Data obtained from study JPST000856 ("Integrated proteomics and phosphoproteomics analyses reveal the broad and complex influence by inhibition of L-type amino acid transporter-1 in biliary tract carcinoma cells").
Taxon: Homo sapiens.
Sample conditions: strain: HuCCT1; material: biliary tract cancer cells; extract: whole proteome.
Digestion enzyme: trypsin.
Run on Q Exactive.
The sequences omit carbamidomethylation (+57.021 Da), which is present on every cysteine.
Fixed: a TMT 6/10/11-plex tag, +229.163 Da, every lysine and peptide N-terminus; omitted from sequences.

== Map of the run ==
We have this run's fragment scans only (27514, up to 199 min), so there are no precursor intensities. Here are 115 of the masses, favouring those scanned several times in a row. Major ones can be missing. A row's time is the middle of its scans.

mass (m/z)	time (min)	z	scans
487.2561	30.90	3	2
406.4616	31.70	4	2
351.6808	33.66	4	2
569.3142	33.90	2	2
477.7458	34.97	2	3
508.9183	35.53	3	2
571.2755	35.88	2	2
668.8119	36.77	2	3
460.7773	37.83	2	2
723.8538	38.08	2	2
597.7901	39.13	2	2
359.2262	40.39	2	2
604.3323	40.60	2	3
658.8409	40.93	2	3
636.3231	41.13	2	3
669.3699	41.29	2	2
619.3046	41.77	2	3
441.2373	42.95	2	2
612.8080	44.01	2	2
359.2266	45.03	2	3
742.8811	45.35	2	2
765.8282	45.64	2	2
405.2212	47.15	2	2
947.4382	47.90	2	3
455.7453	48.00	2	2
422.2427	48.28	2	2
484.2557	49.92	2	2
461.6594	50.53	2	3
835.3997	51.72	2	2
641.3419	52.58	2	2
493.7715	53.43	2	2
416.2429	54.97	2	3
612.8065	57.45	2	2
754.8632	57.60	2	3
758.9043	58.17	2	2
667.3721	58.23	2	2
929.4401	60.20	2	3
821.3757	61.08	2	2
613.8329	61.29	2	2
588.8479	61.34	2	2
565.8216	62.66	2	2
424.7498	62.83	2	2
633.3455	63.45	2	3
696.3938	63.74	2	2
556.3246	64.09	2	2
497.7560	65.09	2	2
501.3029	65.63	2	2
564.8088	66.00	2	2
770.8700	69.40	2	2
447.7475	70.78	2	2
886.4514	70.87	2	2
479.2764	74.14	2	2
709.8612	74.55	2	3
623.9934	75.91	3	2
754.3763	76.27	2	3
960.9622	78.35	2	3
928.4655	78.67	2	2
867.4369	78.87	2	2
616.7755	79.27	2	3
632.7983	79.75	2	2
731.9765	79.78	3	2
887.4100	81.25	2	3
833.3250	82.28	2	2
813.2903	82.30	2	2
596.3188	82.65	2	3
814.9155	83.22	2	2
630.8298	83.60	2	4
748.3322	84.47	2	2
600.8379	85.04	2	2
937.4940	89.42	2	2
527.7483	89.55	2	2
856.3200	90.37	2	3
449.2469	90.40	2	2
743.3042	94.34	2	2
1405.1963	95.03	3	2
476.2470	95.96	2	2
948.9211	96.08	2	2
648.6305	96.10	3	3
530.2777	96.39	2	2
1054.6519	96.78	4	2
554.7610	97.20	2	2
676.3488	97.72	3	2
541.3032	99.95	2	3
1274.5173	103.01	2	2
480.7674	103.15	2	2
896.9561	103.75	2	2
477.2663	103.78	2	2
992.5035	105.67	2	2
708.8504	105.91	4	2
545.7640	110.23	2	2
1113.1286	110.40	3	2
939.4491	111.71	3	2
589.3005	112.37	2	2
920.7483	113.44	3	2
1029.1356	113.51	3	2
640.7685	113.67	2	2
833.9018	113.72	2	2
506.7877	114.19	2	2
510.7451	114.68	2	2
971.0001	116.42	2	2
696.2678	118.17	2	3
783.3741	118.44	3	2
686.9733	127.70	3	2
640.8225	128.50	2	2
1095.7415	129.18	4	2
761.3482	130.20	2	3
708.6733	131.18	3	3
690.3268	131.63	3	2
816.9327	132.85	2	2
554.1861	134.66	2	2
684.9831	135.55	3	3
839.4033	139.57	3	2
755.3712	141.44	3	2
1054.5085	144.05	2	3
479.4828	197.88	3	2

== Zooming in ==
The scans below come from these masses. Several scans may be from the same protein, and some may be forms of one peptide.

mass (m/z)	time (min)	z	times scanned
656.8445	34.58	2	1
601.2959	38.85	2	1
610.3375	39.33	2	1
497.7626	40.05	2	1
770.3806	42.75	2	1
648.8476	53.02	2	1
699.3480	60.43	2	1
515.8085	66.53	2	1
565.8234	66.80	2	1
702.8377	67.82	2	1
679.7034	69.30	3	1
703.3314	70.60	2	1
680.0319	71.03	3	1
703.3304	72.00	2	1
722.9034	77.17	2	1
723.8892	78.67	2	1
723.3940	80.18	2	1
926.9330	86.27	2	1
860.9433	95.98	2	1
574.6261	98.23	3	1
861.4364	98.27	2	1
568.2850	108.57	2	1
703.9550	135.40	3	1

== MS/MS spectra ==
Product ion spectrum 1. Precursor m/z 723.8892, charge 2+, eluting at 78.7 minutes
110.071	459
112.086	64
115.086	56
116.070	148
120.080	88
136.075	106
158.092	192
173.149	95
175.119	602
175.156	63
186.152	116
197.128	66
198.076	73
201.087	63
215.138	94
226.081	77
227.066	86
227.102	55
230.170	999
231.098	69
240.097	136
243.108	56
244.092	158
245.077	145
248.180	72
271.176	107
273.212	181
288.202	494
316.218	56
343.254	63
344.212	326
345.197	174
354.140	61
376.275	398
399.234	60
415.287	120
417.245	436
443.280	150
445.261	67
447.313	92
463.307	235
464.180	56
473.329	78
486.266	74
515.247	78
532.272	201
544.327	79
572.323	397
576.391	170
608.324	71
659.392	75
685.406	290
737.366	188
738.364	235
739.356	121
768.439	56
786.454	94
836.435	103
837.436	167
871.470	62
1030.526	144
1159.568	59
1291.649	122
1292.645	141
Peaks accounted for:
m/z 175.12: y1 +R
m/z 288.20: y2 +I
m/z 417.25: y3 +E
m/z 532.27: y4 +N(deam)
m/z 344.21: b1 +N
m/z 443.28: b2 +V
m/z 572.32: b3 +Q(deam)
m/z 685.41: b4 +L
m/z 786.45: b5 +T
m/z 1030.53: b7 +EN(deam)
m/z 1159.57: b8 +E
m/z 158.09: y1-NH3
m/z 271.18: y2-NH3
m/z 399.23: y3-H2O
m/z 515.25: y4-NH3
m/z 768.44: b5-H2O
m/z 316.22: a1
m/z 415.29: a2
m/z 544.33: a3
m/z 112.09: Imm-R-NH3
m/z 230.17: tag ion
Best candidate: NVQ(deam)LTEN(deam)EIR
Conf.: 0.98
Protein: Serine/threonine-protein phosphatase PP1-alpha catalytic subunit (PPP1CA, P62136)

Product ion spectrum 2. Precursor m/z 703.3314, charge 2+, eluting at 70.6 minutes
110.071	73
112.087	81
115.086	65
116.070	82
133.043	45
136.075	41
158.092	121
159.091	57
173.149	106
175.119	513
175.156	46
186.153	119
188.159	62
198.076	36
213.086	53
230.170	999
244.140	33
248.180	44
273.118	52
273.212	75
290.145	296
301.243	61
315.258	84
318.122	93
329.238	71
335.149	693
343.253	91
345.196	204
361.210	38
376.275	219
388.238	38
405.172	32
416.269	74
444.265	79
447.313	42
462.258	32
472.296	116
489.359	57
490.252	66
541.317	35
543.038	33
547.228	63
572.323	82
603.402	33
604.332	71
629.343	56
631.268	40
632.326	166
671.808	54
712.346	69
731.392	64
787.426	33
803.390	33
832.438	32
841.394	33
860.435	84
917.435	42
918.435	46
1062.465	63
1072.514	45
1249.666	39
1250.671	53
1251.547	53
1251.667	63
Peaks accounted for:
m/z 175.12: y1 +R
m/z 290.15: y2 +D
m/z 405.17: y3 +N(deam)
m/z 345.20: b1 +D
m/z 444.27: b2 +V
m/z 572.32: b3 +Q
m/z 629.34: b4 +G
m/z 158.09: y1-NH3
m/z 273.12: y2-NH3
m/z 416.27: a2
m/z 112.09: Imm-R-NH3
m/z 159.09: Imm-W
m/z 230.17: tag ion
Best candidate: DVQGWGEN(deam)DR
Conf.: 0.99
Protein: Serine/threonine-protein phosphatase PP1-alpha catalytic subunit (PPP1CA, P62136) (or a close relative)

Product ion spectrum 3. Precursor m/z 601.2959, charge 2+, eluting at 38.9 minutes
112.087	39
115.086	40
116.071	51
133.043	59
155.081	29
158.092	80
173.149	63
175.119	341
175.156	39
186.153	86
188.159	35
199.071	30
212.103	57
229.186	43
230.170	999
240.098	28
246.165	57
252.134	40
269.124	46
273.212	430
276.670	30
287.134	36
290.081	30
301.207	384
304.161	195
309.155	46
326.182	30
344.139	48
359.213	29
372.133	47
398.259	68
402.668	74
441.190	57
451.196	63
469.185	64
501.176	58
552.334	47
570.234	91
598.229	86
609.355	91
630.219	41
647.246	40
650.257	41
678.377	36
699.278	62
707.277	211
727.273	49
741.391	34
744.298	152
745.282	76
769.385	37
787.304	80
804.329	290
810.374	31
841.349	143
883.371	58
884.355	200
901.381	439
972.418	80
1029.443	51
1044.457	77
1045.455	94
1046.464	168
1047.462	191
Peaks accounted for:
m/z 175.12: y1 +R
m/z 304.16: y2 +E
m/z 650.26: y5 +GCE
m/z 707.28: y6 +G
m/z 804.33: y7 +P
m/z 402.67: y7^2
m/z 901.38: y8 +P
m/z 451.20: y8^2
m/z 301.21: b1 +A
m/z 398.26: b2 +P
m/z 552.33: b4 +PG
m/z 609.36: b5 +G
m/z 769.39: b6 +C
m/z 158.09: y1-NH3
m/z 287.13: y2-NH3
m/z 787.30: y7-NH3
m/z 883.37: y8-H2O
m/z 884.36: y8-NH3
m/z 273.21: a1
m/z 741.39: a6
m/z 155.08: internal PG
m/z 212.10: internal PGG
m/z 252.13: internal PPG
m/z 290.08: internal CE
m/z 309.16: internal PPGG
m/z 372.13: internal PGGC
m/z 469.19: internal PPGGC
m/z 501.18: internal PGGCE
m/z 598.23: internal PPGGCE
m/z 630.22: internal PGGCEE
m/z 112.09: Imm-R-NH3
m/z 133.04: Imm-C(cam)
m/z 230.17: tag ion
Best candidate: APPGGCEER
Conf.: 0.99
Protein: Exosome complex component MTR3 (EXOSC6, Q5RKV6)

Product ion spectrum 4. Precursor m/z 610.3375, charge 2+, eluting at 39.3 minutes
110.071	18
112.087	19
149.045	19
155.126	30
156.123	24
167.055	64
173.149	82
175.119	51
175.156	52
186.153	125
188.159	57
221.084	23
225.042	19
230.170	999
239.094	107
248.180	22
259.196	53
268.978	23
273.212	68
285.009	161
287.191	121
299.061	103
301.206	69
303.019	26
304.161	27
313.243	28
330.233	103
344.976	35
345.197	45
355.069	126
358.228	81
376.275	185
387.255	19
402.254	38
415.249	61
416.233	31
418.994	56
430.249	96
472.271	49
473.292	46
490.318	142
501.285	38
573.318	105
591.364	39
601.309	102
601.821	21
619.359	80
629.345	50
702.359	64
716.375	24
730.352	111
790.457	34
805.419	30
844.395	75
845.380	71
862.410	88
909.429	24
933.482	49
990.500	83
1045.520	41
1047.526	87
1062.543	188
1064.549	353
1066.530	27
Peaks accounted for:
m/z 376.28: y1 +K
m/z 490.32: y2 +N
m/z 619.36: y3 +E
m/z 805.42: y5 +GE
m/z 933.48: y7 +AG
m/z 287.19: b1 +G
m/z 358.23: b2 +A
m/z 415.25: b3 +G
m/z 472.27: b4 +G
m/z 601.31: b5 +E
m/z 730.35: b6 +E
m/z 844.40: b7 +N
m/z 473.29: y2-NH3
m/z 259.20: a1
m/z 330.23: a2
m/z 387.26: a3
m/z 573.32: a5
m/z 702.36: a6
m/z 601.82: precursor-NH3^2
m/z 230.17: tag ion
Best candidate: GAGGEENK
Conf.: 0.99
Protein: Signal recognition particle subunit SRP68 (SRP68, Q9UHB9)

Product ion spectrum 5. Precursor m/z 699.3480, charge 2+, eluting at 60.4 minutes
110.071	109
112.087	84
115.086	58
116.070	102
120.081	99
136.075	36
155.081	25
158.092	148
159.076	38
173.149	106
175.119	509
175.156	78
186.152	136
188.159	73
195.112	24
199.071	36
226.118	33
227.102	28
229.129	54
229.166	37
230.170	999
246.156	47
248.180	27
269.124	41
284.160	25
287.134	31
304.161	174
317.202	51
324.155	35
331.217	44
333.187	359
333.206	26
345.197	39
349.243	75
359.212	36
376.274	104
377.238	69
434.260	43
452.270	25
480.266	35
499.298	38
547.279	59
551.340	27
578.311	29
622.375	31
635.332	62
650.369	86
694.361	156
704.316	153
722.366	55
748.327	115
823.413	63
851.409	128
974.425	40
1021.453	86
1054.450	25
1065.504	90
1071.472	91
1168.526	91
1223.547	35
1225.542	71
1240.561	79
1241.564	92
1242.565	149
Peaks accounted for:
m/z 175.12: y1 +R
m/z 246.16: y2 +A
m/z 333.19: y3 +S
m/z 547.28: y5 +VD
m/z 1021.45: y11
m/z 377.24: b1 +F
m/z 434.26: b2 +G
m/z 578.31: b4 +GS
m/z 635.33: b5 +G
m/z 722.37: b6 +S
m/z 851.41: b7 +Q(deam)
m/z 1065.50: b9 +VD
m/z 158.09: y1-NH3
m/z 229.13: y2-NH3
m/z 349.24: a1
m/z 823.41: a7
m/z 112.09: Imm-R-NH3
m/z 120.08: Imm-F
m/z 230.17: tag ion
Best candidate: FGGSGSQ(deam)VDSAR
Conf.: 0.99
Protein: 26S proteasome non-ATPase regulatory subunit 2 (PSMD2, Q13200)

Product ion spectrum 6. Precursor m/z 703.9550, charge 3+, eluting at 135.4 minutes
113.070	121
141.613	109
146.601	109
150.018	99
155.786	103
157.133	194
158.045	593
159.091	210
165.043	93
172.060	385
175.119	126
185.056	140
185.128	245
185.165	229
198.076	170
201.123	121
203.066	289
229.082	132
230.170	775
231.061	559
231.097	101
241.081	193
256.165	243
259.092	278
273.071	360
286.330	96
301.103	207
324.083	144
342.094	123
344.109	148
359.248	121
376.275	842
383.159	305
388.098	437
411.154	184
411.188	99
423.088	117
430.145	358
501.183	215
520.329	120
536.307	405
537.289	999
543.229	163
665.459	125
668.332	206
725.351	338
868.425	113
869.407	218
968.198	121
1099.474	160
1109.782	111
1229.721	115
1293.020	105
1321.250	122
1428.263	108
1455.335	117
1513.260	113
Peaks accounted for: no assignments
Best candidate: no reliable match

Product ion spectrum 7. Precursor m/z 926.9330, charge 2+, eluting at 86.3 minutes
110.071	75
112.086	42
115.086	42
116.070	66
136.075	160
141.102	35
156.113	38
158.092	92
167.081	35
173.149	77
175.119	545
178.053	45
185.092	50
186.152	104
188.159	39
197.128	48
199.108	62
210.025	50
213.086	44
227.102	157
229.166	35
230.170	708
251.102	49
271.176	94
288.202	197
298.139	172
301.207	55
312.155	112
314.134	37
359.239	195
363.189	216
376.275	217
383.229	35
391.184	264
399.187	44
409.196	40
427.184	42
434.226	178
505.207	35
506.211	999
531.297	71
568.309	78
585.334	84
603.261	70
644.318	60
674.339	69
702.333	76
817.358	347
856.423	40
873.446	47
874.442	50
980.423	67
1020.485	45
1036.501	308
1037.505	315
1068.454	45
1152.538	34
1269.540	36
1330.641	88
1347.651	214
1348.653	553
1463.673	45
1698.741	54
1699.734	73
Peaks accounted for: no assignments
Best candidate: no peptide assigned

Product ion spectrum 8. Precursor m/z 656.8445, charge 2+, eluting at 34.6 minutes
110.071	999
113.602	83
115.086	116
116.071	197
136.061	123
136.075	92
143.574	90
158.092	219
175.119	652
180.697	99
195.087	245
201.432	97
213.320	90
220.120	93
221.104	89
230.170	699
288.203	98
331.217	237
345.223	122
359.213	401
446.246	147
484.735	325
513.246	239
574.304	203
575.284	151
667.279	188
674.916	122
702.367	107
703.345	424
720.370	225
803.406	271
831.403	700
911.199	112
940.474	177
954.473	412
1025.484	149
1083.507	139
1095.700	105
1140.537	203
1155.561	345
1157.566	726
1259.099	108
Peaks accounted for:
m/z 175.12: y1 +R
m/z 288.20: y2 +L
m/z 345.22: y3 +G
m/z 954.47: y8
m/z 359.21: b1 +E
m/z 446.25: b2 +S
m/z 574.30: b3 +Q
m/z 703.35: b4 +Q(deam)
m/z 831.40: b5 +Q
m/z 484.74: b6^2 +H
m/z 1025.48: b7 +G
m/z 513.25: b7^2
m/z 158.09: y1-NH3
m/z 331.22: a1
m/z 803.41: a5
m/z 195.09: internal HG
m/z 110.07: Imm-H
m/z 230.17: tag ion
Best candidate: ESQQ(deam)QHGLR
Conf.: 0.65
Other contenders: ESQ(deam)QQHGLR (0.20); ESQQQ(deam)HGLR (0.15)
Protein: Signal recognition particle subunit SRP68 (SRP68, Q9UHB9)

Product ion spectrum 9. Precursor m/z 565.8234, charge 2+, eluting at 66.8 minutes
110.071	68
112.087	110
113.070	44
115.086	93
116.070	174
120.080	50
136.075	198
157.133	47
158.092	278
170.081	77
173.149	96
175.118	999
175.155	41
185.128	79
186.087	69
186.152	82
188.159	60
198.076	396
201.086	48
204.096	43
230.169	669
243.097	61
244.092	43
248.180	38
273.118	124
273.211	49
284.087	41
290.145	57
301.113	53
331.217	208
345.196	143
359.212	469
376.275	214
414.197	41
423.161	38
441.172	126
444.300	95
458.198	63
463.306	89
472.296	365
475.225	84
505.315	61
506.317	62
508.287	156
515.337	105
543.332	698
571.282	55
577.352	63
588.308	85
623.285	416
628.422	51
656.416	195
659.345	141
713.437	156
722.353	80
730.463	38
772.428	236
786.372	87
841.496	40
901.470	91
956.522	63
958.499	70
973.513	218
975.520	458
Peaks accounted for:
m/z 175.12: y1 +R
m/z 290.15: y2 +D
m/z 475.23: y4 +GQ
m/z 588.31: y5 +L
m/z 659.35: y6 +A
m/z 772.43: y7 +L
m/z 359.21: b1 +E
m/z 472.30: b2 +L
m/z 543.33: b3 +A
m/z 656.42: b4 +L
m/z 713.44: b5 +G
m/z 841.50: b6 +Q
m/z 956.52: b7 +D
m/z 158.09: y1-NH3
m/z 273.12: y2-NH3
m/z 458.20: y4-NH3
m/z 571.28: y5-NH3
m/z 331.22: a1
m/z 444.30: a2
m/z 515.34: a3
m/z 628.42: a4
m/z 157.13: internal LA-CO
m/z 185.13: internal LA
m/z 186.09: internal GQ
m/z 244.09: internal QD
m/z 301.11: internal GQD
m/z 414.20: internal LGQD
m/z 112.09: Imm-R-NH3
m/z 230.17: tag ion
Best candidate: ELALGQDR
Conf.: 0.99
Protein: D-dopachrome decarboxylase (DDT, P30046) (or a close relative)

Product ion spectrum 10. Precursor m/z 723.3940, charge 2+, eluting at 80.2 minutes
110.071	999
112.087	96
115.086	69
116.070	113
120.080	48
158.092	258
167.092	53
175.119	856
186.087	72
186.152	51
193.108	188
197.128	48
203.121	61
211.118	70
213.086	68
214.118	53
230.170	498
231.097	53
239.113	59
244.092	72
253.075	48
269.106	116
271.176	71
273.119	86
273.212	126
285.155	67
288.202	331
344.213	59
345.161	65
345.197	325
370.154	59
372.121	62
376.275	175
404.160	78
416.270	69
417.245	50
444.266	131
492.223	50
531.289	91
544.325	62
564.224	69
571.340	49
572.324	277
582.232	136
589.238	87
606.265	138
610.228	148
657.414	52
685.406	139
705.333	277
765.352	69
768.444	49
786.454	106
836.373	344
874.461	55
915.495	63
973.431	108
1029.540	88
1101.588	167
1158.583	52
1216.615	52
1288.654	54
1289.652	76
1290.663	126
Against scan 1, this peptide measures about 0.99 Da lighter. The peaks in common include scan 1's b3, b4, b5, y1, y2 and y3. Shifted by that mass: scan 1's b7 to 1029.54, b8 to 1158.58, y4 to 531.29.
Peaks accounted for:
m/z 175.12: y1 +R
m/z 288.20: y2 +I
m/z 417.25: y3 +E
m/z 531.29: y4 +N
m/z 874.46: y7 +LTE
m/z 1101.59: y9 +VQ
m/z 345.20: b1 +N(deam)
m/z 444.27: b2 +V
m/z 572.32: b3 +Q
m/z 685.41: b4 +L
m/z 786.45: b5 +T
m/z 915.50: b6 +E
m/z 1029.54: b7 +N
m/z 1158.58: b8 +E
m/z 158.09: y1-NH3
m/z 271.18: y2-NH3
m/z 768.44: b5-H2O
m/z 416.27: a2
m/z 544.33: a3
m/z 657.41: a4
m/z 112.09: Imm-R-NH3
m/z 230.17: tag ion
Best candidate: N(deam)VQLTENEIR
Conf.: 0.99
Protein: Serine/threonine-protein phosphatase PP1-alpha catalytic subunit (PPP1CA, P62136)

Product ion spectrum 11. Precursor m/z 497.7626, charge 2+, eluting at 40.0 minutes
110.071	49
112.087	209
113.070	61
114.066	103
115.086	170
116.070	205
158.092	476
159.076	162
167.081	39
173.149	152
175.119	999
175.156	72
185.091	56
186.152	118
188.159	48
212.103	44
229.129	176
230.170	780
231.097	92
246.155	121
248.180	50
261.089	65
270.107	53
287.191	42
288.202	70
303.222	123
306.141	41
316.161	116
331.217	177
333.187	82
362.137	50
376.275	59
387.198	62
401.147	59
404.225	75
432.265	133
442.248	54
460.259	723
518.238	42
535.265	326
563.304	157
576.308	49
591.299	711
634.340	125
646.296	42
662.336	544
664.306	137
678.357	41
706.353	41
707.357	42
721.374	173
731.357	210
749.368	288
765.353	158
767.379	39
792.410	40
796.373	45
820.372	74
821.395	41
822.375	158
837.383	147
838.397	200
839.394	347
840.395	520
Peaks accounted for:
m/z 175.12: y1 +R
m/z 246.16: y2 +A
m/z 333.19: y3 +S
m/z 404.23: y4 +A
m/z 535.27: y5 +M
m/z 664.31: y6 +E
m/z 331.22: b1 +T
m/z 460.26: b2 +E
m/z 591.30: b3 +M
m/z 662.34: b4 +A
m/z 749.37: b5 +S
m/z 158.09: y1-NH3
m/z 229.13: y2-NH3
m/z 316.16: y3-NH3
m/z 387.20: y4-NH3
m/z 518.24: y5-NH3
m/z 646.30: y6-H2O
m/z 442.25: b2-H2O
m/z 731.36: b5-H2O
m/z 303.22: a1
m/z 432.27: a2
m/z 563.30: a3
m/z 634.34: a4
m/z 721.37: a5
m/z 159.08: internal AS
m/z 261.09: internal EM
m/z 112.09: Imm-R-NH3
m/z 230.17: tag ion
Best candidate: TEMASAR
Conf.: 0.99
Protein: Ribosome biogenesis protein BOP1 (BOP1, Q14137)

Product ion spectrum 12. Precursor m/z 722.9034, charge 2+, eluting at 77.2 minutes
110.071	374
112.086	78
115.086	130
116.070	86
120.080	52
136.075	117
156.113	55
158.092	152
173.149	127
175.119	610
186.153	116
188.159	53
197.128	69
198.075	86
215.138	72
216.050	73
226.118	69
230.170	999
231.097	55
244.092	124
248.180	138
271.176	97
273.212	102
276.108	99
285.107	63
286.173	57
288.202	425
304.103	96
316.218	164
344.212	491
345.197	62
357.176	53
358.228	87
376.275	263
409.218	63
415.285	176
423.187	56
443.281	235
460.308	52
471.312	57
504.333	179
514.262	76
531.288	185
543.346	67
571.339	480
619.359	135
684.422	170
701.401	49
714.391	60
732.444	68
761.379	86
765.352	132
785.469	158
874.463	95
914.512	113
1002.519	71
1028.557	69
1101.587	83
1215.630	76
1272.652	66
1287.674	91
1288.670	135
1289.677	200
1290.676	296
Relative to scan 10, the neutral mass is about 0.98 Da lighter. The peaks in common include that scan's y1, y2, y4, y7 and y9. Moved by the same mass: scan 10's b1 to 344.21, b2 to 443.28, b3 to 571.34, b4 to 684.42, b5 to 785.47.
Peaks accounted for:
m/z 175.12: y1 +R
m/z 288.20: y2 +I
m/z 531.29: y4 +NE
m/z 761.38: y6 +TE
m/z 874.46: y7 +L
m/z 1002.52: y8 +Q
m/z 1101.59: y9 +V
m/z 344.21: b1 +N
m/z 443.28: b2 +V
m/z 571.34: b3 +Q
m/z 684.42: b4 +L
m/z 785.47: b5 +T
m/z 914.51: b6 +E
m/z 1028.56: b7 +N
m/z 158.09: y1-NH3
m/z 271.18: y2-NH3
m/z 514.26: y4-NH3
m/z 316.22: a1
m/z 415.29: a2
m/z 543.35: a3
m/z 714.39: precursor-NH3^2
m/z 197.13: internal LT-H2O
m/z 215.14: internal LT
m/z 231.10: internal TE
m/z 244.09: internal EN
m/z 357.18: internal NEI
m/z 112.09: Imm-R-NH3
m/z 230.17: tag ion
Best candidate: NVQLTENEIR
Conf.: 0.99
Protein: Serine/threonine-protein phosphatase PP1-alpha catalytic subunit (PPP1CA, P62136)

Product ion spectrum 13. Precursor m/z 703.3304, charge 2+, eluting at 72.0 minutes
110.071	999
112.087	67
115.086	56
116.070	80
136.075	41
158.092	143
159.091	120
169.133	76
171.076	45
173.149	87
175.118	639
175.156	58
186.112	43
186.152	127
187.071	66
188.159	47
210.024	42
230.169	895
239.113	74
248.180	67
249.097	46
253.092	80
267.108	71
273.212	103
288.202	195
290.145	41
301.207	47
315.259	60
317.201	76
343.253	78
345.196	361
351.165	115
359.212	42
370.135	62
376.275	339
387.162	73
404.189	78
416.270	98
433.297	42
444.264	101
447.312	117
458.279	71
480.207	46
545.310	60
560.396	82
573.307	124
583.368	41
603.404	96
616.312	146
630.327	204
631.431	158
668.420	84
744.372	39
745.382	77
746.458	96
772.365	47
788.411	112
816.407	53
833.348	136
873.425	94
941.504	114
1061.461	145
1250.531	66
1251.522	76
The same precursor as scan 2. A modification may sit on another residue here, which would move the fragments between the two sites. Recurring here: scan 2's b1, b2, y1 and y2.
Peaks accounted for:
m/z 175.12: y1 +R
m/z 290.15: y2 +D
m/z 404.19: y3 +N
m/z 833.35: y7
m/z 1061.46: y9 +VQ(deam)
m/z 345.20: b1 +D
m/z 444.26: b2 +V
m/z 573.31: b3 +Q(deam)
m/z 630.33: b4 +G
m/z 816.41: b5 +W
m/z 873.43: b6 +G
m/z 158.09: y1-NH3
m/z 387.16: y3-NH3
m/z 317.20: a1
m/z 416.27: a2
m/z 545.31: a3
m/z 788.41: a5
m/z 112.09: Imm-R-NH3
m/z 159.09: Imm-W
m/z 230.17: tag ion
Best candidate: DVQ(deam)GWGENDR
Conf.: 0.99
Protein: Serine/threonine-protein phosphatase PP1-alpha catalytic subunit (PPP1CA, P62136) (or a close relative)

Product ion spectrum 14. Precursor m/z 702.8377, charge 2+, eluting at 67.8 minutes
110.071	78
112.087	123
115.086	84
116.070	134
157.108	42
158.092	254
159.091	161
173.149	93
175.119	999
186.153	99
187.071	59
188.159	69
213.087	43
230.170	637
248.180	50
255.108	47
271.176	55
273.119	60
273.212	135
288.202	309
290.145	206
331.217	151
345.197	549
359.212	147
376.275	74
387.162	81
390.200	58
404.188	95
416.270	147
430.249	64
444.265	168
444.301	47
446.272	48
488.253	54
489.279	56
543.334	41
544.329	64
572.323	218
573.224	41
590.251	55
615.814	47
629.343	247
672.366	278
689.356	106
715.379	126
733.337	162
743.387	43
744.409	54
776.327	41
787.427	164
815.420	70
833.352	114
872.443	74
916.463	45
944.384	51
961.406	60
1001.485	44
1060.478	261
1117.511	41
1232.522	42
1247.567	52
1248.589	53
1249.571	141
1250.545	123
Relative to scan 13, this peptide measures about 0.99 Da lighter. Recurring here: that scan's b1, b2, y1, y2, y3 and y7. Shifted by that mass: that scan's b3 to 572.32, b4 to 629.34, b5 to 815.42, b6 to 872.44, y9 to 1060.48.
Peaks accounted for:
m/z 175.12: y1 +R
m/z 290.15: y2 +D
m/z 404.19: y3 +N
m/z 590.25: y5 +GE
m/z 776.33: y6 +W
m/z 833.35: y7 +G
m/z 961.41: y8 +Q
m/z 1060.48: y9 +V
m/z 345.20: b1 +D
m/z 444.27: b2 +V
m/z 572.32: b3 +Q
m/z 629.34: b4 +G
m/z 815.42: b5 +W
m/z 872.44: b6 +G
m/z 1001.49: b7 +E
m/z 157.11: y1-H2O
m/z 158.09: y1-NH3
m/z 273.12: y2-NH3
m/z 387.16: y3-NH3
m/z 573.22: y5-NH3
m/z 944.38: y8-NH3
m/z 416.27: a2
m/z 544.33: a3
m/z 787.43: a5
m/z 187.07: internal GE
m/z 112.09: Imm-R-NH3
m/z 159.09: Imm-W
m/z 230.17: tag ion
Best candidate: DVQGWGENDR
Conf.: 0.99
Protein: Serine/threonine-protein phosphatase PP1-alpha catalytic subunit (PPP1CA, P62136) (or a close relative)

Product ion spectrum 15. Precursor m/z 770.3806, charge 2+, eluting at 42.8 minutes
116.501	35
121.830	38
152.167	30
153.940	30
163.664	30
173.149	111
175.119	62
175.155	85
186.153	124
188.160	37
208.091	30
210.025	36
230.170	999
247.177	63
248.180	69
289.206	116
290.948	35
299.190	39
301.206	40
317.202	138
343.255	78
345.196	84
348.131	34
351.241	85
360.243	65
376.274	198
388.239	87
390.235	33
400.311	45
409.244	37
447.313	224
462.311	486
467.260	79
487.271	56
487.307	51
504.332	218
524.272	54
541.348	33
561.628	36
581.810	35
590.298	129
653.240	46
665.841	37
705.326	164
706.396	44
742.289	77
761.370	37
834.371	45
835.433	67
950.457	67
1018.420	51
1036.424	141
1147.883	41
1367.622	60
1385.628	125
Peaks accounted for:
m/z 376.27: y1 +K
m/z 504.33: y2 +Q
m/z 706.40: y4 +SD
m/z 835.43: y5 +Q(deam)
m/z 950.46: y6 +D
m/z 317.20: b1 +S
m/z 388.24: b2 +A
m/z 590.30: b4 +SD
m/z 705.33: b5 +D
m/z 834.37: b6 +Q(deam)
m/z 1036.42: b8 +SD
m/z 487.31: y2-NH3
m/z 1018.42: b8-H2O
m/z 289.21: a1
m/z 360.24: a2
m/z 761.37: precursor-H2O^2
m/z 230.17: tag ion
Best candidate: SASDDQ(deam)SDQK
Conf.: 0.99
Protein: Prolyl 4-hydroxylase subunit alpha-1 (P4HA1, P13674)

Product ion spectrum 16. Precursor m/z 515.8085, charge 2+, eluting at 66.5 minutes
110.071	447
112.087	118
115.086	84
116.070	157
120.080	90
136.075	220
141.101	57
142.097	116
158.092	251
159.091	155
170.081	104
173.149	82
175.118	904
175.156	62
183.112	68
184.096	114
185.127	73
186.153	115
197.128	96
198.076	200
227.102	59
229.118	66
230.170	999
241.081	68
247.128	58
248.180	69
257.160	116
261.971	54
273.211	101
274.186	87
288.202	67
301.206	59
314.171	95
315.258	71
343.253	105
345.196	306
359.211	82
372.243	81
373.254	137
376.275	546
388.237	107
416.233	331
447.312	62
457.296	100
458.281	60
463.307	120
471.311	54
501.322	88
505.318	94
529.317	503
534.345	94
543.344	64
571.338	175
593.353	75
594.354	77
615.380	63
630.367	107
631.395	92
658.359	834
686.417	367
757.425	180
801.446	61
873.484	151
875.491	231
Peaks accounted for:
m/z 175.12: y1 +R
m/z 274.19: y2 +V
m/z 373.25: y3 +V
m/z 615.38: y5 +IQ(deam)
m/z 686.42: y6 +A
m/z 345.20: b1 +D
m/z 416.23: b2 +A
m/z 529.32: b3 +I
m/z 658.36: b4 +Q(deam)
m/z 757.43: b5 +V
m/z 158.09: y1-NH3
m/z 257.16: y2-NH3
m/z 388.24: a2
m/z 501.32: a3
m/z 630.37: a4
m/z 314.17: internal AIQ(deam)
m/z 112.09: Imm-R-NH3
m/z 230.17: tag ion
Best candidate: DAIQ(deam)VVR
Conf.: 0.99
Protein: Signal recognition particle subunit SRP68 (SRP68, Q9UHB9)

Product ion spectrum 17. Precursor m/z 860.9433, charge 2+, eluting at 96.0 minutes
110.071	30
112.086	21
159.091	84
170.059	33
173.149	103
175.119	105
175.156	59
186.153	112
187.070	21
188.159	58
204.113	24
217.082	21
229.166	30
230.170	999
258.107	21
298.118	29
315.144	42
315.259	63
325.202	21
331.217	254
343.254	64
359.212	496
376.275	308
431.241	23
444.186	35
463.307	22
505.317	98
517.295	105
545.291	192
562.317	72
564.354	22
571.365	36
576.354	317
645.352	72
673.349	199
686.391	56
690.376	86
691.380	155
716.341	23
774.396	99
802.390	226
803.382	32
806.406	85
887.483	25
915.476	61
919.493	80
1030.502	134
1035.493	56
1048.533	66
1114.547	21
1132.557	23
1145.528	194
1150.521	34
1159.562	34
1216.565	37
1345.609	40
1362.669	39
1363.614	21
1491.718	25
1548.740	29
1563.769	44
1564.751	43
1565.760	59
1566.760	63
Peaks accounted for:
m/z 376.28: y1 +K
m/z 505.32: y2 +E
m/z 576.35: y3 +A
m/z 691.38: y4 +D
m/z 806.41: y5 +D
m/z 919.49: y6 +L
m/z 1048.53: y7 +E
m/z 1362.67: y9 +WQ
m/z 359.21: b1 +E
m/z 545.29: b2 +W
m/z 673.35: b3 +Q
m/z 802.39: b4 +E
m/z 915.48: b5 +L
m/z 1030.50: b6 +D
m/z 1145.53: b7 +D
m/z 1216.57: b8 +A
m/z 1345.61: b9 +E
m/z 1159.56: y8-NH3
m/z 331.22: a1
m/z 517.30: a2
m/z 645.35: a3
m/z 774.40: a4
m/z 887.48: a5
m/z 187.07: internal DA
m/z 258.11: internal QE
m/z 315.14: internal WQ
m/z 444.19: internal WQE
m/z 159.09: Imm-W
m/z 230.17: tag ion
Best candidate: EWQELDDAEK
Conf.: 0.99
Protein: 26S proteasome non-ATPase regulatory subunit 2 (PSMD2, Q13200)

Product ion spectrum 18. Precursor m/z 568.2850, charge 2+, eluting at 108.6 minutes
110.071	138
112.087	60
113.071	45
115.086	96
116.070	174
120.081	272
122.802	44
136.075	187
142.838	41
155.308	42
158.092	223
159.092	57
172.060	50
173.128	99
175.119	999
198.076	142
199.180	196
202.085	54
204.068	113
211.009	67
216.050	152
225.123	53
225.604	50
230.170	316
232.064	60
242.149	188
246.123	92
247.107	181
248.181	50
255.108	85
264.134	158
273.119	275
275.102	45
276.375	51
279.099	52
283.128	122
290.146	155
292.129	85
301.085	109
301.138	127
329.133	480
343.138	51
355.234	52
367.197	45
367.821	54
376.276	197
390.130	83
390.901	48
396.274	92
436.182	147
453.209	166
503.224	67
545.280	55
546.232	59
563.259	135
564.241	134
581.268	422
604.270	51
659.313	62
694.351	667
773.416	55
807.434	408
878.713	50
Peaks accounted for: no assignments
Best candidate: unassigned

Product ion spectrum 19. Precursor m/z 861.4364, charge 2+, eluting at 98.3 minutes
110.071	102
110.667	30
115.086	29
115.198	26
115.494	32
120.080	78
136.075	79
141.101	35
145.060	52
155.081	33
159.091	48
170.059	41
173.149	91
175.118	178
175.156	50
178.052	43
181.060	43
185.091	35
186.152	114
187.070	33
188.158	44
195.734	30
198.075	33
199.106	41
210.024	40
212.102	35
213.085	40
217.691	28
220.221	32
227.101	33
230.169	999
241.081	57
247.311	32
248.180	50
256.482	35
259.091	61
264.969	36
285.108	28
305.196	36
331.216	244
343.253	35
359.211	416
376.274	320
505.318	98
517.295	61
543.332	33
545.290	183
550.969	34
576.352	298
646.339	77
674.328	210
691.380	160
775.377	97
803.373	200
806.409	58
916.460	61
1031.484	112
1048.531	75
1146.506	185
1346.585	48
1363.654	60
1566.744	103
Against scan 17, this peptide measures about 0.99 Da heavier. The peaks in common include that scan's b1, b2, y1, y2, y3, y4, y5 and y7. Shifted by that mass: scan 17's b3 to 674.33, b4 to 803.37, b5 to 916.46, b6 to 1031.48, b7 to 1146.51.
Peaks accounted for:
m/z 376.27: y1 +K
m/z 505.32: y2 +E
m/z 576.35: y3 +A
m/z 691.38: y4 +D
m/z 806.41: y5 +D
m/z 1048.53: y7 +EL
m/z 1363.65: y9 +WQ(deam)
m/z 359.21: b1 +E
m/z 545.29: b2 +W
m/z 674.33: b3 +Q(deam)
m/z 803.37: b4 +E
m/z 916.46: b5 +L
m/z 1031.48: b6 +D
m/z 1146.51: b7 +D
m/z 1346.59: b9 +AE
m/z 331.22: a1
m/z 517.30: a2
m/z 646.34: a3
m/z 775.38: a4
m/z 187.07: internal DA
m/z 241.08: internal Q(deam)E-H2O
m/z 259.09: internal Q(deam)E
m/z 159.09: Imm-W
m/z 230.17: tag ion
Best candidate: EWQ(deam)ELDDAEK
Conf.: 0.99
Protein: 26S proteasome non-ATPase regulatory subunit 2 (PSMD2, Q13200)

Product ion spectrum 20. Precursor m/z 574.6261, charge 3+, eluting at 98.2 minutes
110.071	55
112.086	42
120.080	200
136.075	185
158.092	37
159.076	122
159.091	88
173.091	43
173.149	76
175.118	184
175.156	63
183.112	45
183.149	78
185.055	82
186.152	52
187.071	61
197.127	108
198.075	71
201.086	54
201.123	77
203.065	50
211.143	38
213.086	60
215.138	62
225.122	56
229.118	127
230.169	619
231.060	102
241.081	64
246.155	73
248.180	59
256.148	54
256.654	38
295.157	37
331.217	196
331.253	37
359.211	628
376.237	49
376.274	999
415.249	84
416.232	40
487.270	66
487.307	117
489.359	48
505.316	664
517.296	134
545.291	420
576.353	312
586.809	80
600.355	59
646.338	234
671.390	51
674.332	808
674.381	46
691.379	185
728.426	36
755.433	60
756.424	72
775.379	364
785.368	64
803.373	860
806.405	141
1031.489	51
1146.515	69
The same neutral mass as scan 19, at another charge and at about the same time. Shared peaks include scan 19's b4, b6, b7, y1, y2, y3, y4 and y5.
Peaks accounted for:
m/z 376.27: y1 +K
m/z 505.32: y2 +E
m/z 576.35: y3 +A
m/z 691.38: y4 +D
m/z 806.41: y5 +D
m/z 359.21: b1 +E
m/z 545.29: b2 +W
m/z 674.33: b3 +Q(deam)
m/z 803.37: b4 +E
m/z 1031.49: b6 +LD
m/z 1146.52: b7 +D
m/z 487.31: y2-H2O
m/z 785.37: b4-H2O
m/z 331.22: a1
m/z 517.30: a2
m/z 646.34: a3
m/z 775.38: a4
m/z 159.08: internal DA-CO
m/z 173.09: internal AE-CO
m/z 187.07: internal DA
m/z 201.09: internal AE
m/z 201.12: internal LD-CO
m/z 203.07: internal DD-CO
m/z 229.12: internal LD
m/z 231.06: internal DD
m/z 159.09: Imm-W
m/z 230.17: tag ion
Best candidate: EWQ(deam)ELDDAEK
Conf.: 0.99
Protein: 26S proteasome non-ATPase regulatory subunit 2 (PSMD2, Q13200)

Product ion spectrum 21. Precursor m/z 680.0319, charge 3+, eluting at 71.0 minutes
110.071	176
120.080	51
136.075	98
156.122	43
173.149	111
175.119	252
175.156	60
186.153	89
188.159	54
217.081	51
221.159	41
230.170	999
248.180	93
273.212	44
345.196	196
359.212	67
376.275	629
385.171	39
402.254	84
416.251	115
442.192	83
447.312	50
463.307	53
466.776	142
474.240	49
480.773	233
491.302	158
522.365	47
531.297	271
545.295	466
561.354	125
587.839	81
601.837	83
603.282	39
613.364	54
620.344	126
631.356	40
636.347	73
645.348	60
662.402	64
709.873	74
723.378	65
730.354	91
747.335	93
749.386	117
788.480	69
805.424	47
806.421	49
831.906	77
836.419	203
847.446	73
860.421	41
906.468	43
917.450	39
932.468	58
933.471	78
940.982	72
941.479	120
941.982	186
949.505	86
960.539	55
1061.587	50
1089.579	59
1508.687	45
Peaks accounted for:
m/z 376.28: y1 +K
m/z 491.30: y2 +D
m/z 620.34: y3 +E
m/z 749.39: y4 +E
m/z 836.42: y5 +S
m/z 949.51: y6 +L
m/z 847.45: y10^2
m/z 345.20: b1 +D
m/z 416.25: b3^2 +KE
m/z 960.54: b4 +Q(deam)
m/z 480.77: b4^2
m/z 1089.58: b5 +E
m/z 545.30: b5^2
m/z 601.84: b6^2 +L
m/z 645.35: b7^2 +S
m/z 709.87: b8^2 +E
m/z 831.91: b10^2 +ED
m/z 932.47: y6-NH3
m/z 636.35: b7-H2O^2
m/z 1061.59: a5
m/z 230.17: tag ion
Best candidate: DKEQ(deam)ELSEEDK
Conf.: 0.99
Protein: 26S proteasome non-ATPase regulatory subunit 2 (PSMD2, Q13200)

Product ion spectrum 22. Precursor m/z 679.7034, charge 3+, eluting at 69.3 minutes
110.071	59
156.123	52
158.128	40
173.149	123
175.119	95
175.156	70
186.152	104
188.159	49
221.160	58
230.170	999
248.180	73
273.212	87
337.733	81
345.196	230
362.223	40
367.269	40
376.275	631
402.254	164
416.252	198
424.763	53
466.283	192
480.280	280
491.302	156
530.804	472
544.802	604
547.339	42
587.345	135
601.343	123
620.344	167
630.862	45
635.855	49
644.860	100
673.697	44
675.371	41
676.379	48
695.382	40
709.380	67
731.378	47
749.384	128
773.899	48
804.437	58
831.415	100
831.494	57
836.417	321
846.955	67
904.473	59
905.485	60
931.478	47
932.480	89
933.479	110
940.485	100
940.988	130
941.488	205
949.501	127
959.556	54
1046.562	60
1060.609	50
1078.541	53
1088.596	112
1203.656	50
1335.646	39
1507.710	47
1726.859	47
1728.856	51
Compared with scan 21, the neutral mass is about 0.99 Da lighter. The peaks in common include scan 21's b1, b3^2, y1, y2, y3, y4, y5 and y6. Moved by the same mass, divided by the ion's charge: that scan's b4 to 959.56, b4^2 to 480.28, b5 to 1088.60, b5^2 to 544.80, b6^2 to 601.34.
Peaks accounted for:
m/z 376.28: y1 +K
m/z 491.30: y2 +D
m/z 620.34: y3 +E
m/z 749.38: y4 +E
m/z 836.42: y5 +S
m/z 949.50: y6 +L
m/z 1078.54: y7 +E
m/z 1335.65: y9 +EQ
m/z 846.96: y10^2 +K
m/z 345.20: b1 +D
m/z 831.49: b3 +KE
m/z 416.25: b3^2
m/z 959.56: b4 +Q
m/z 480.28: b4^2
m/z 1088.60: b5 +E
m/z 544.80: b5^2
m/z 601.34: b6^2 +L
m/z 644.86: b7^2 +S
m/z 709.38: b8^2 +E
m/z 773.90: b9^2 +E
m/z 831.42: b10^2 +D
m/z 731.38: y4-H2O
m/z 932.48: y6-NH3
m/z 635.86: b7-H2O^2
m/z 673.70: precursor-H2O^3
m/z 230.17: tag ion
Best candidate: DKEQELSEEDK
Conf.: 0.99
Protein: 26S proteasome non-ATPase regulatory subunit 2 (PSMD2, Q13200)

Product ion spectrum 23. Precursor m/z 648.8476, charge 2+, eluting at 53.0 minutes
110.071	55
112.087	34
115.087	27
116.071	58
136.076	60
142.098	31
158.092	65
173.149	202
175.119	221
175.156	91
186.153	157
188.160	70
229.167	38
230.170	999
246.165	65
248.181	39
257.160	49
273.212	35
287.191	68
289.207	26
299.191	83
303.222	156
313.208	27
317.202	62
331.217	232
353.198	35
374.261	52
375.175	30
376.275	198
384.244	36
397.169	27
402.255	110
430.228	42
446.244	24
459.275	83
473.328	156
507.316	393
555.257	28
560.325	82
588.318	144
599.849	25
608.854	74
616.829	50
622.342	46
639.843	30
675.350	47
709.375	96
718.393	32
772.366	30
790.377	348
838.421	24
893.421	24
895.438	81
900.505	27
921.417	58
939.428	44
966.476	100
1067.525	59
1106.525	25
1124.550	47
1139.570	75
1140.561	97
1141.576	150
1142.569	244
Peaks accounted for:
m/z 376.28: y1 +K
m/z 507.32: y2 +M
m/z 622.34: y3 +D
m/z 709.38: y4 +S
m/z 838.42: y5 +E
m/z 895.44: y6 +G
m/z 966.48: y7 +A
m/z 331.22: b1 +T
m/z 402.26: b2 +A
m/z 459.28: b3 +G
m/z 588.32: b4 +E
m/z 675.35: b5 +S
m/z 790.38: b6 +D
m/z 921.42: b7 +M
m/z 384.24: b2-H2O
m/z 772.37: b6-H2O
m/z 303.22: a1
m/z 374.26: a2
m/z 560.33: a4
m/z 893.42: a7
m/z 639.84: precursor-H2O^2
m/z 230.17: tag ion
Best candidate: TAGESDMK
Conf.: 0.99
Protein: Very long chain fatty acid elongase 5 (ELOVL5, Q9NYP7)

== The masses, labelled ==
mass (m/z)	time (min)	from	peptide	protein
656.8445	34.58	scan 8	ESQQ(deam)QHGLR (site uncertain)	SRP68
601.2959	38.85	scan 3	APPGGCEER	EXOSC6
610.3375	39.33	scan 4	GAGGEENK	SRP68
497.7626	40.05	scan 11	TEMASAR	BOP1
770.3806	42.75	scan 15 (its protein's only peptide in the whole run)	SASDDQ(deam)SDQK	P4HA1 (rests on one peptide)
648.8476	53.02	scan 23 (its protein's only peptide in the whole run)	TAGESDMK	ELOVL5 (rests on one peptide)
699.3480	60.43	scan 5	FGGSGSQ(deam)VDSAR	PSMD2
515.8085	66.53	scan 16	DAIQ(deam)VVR	SRP68
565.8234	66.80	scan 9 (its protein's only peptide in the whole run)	ELALGQDR	DDT (or a close relative) (rests on one peptide)
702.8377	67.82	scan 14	DVQGWGENDR	PPP1CA (or a close relative)
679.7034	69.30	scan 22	DKEQELSEEDK	PSMD2
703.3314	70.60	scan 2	DVQGWGEN(deam)DR	PPP1CA (or a close relative)
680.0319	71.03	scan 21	DKEQ(deam)ELSEEDK	PSMD2
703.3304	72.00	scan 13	DVQ(deam)GWGENDR	PPP1CA (or a close relative)
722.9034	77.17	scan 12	NVQLTENEIR	PPP1CA
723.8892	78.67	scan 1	NVQ(deam)LTEN(deam)EIR	PPP1CA
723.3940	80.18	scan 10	N(deam)VQLTENEIR	PPP1CA
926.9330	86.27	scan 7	no label	-
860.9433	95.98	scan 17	EWQELDDAEK	PSMD2
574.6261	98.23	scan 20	EWQ(deam)ELDDAEK	PSMD2
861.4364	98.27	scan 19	EWQ(deam)ELDDAEK	PSMD2
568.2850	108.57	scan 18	no label	-
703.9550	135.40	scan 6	no label	-

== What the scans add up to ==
- Scans 1, 2, 10, 12, 13 and 14: 2 peptides of Serine/threonine-protein phosphatase PP1-alpha catalytic subunit (PPP1CA, P62136). These scans cover residues 27-36 and 212-221 of its 330 residues. 1 of the peptides could also come from a close relative.
- Scans 4, 8 and 16: 3 peptides of Signal recognition particle subunit SRP68 (SRP68, Q9UHB9). These scans cover residues 32-39, 68-76 and 346-352 of its 627 residues.
- Scans 5, 17, 19, 20, 21 and 22: 3 peptides of 26S proteasome non-ATPase regulatory subunit 2 (PSMD2, Q13200). These scans cover residues 40-50, 169-178 and 358-369 of its 908 residues.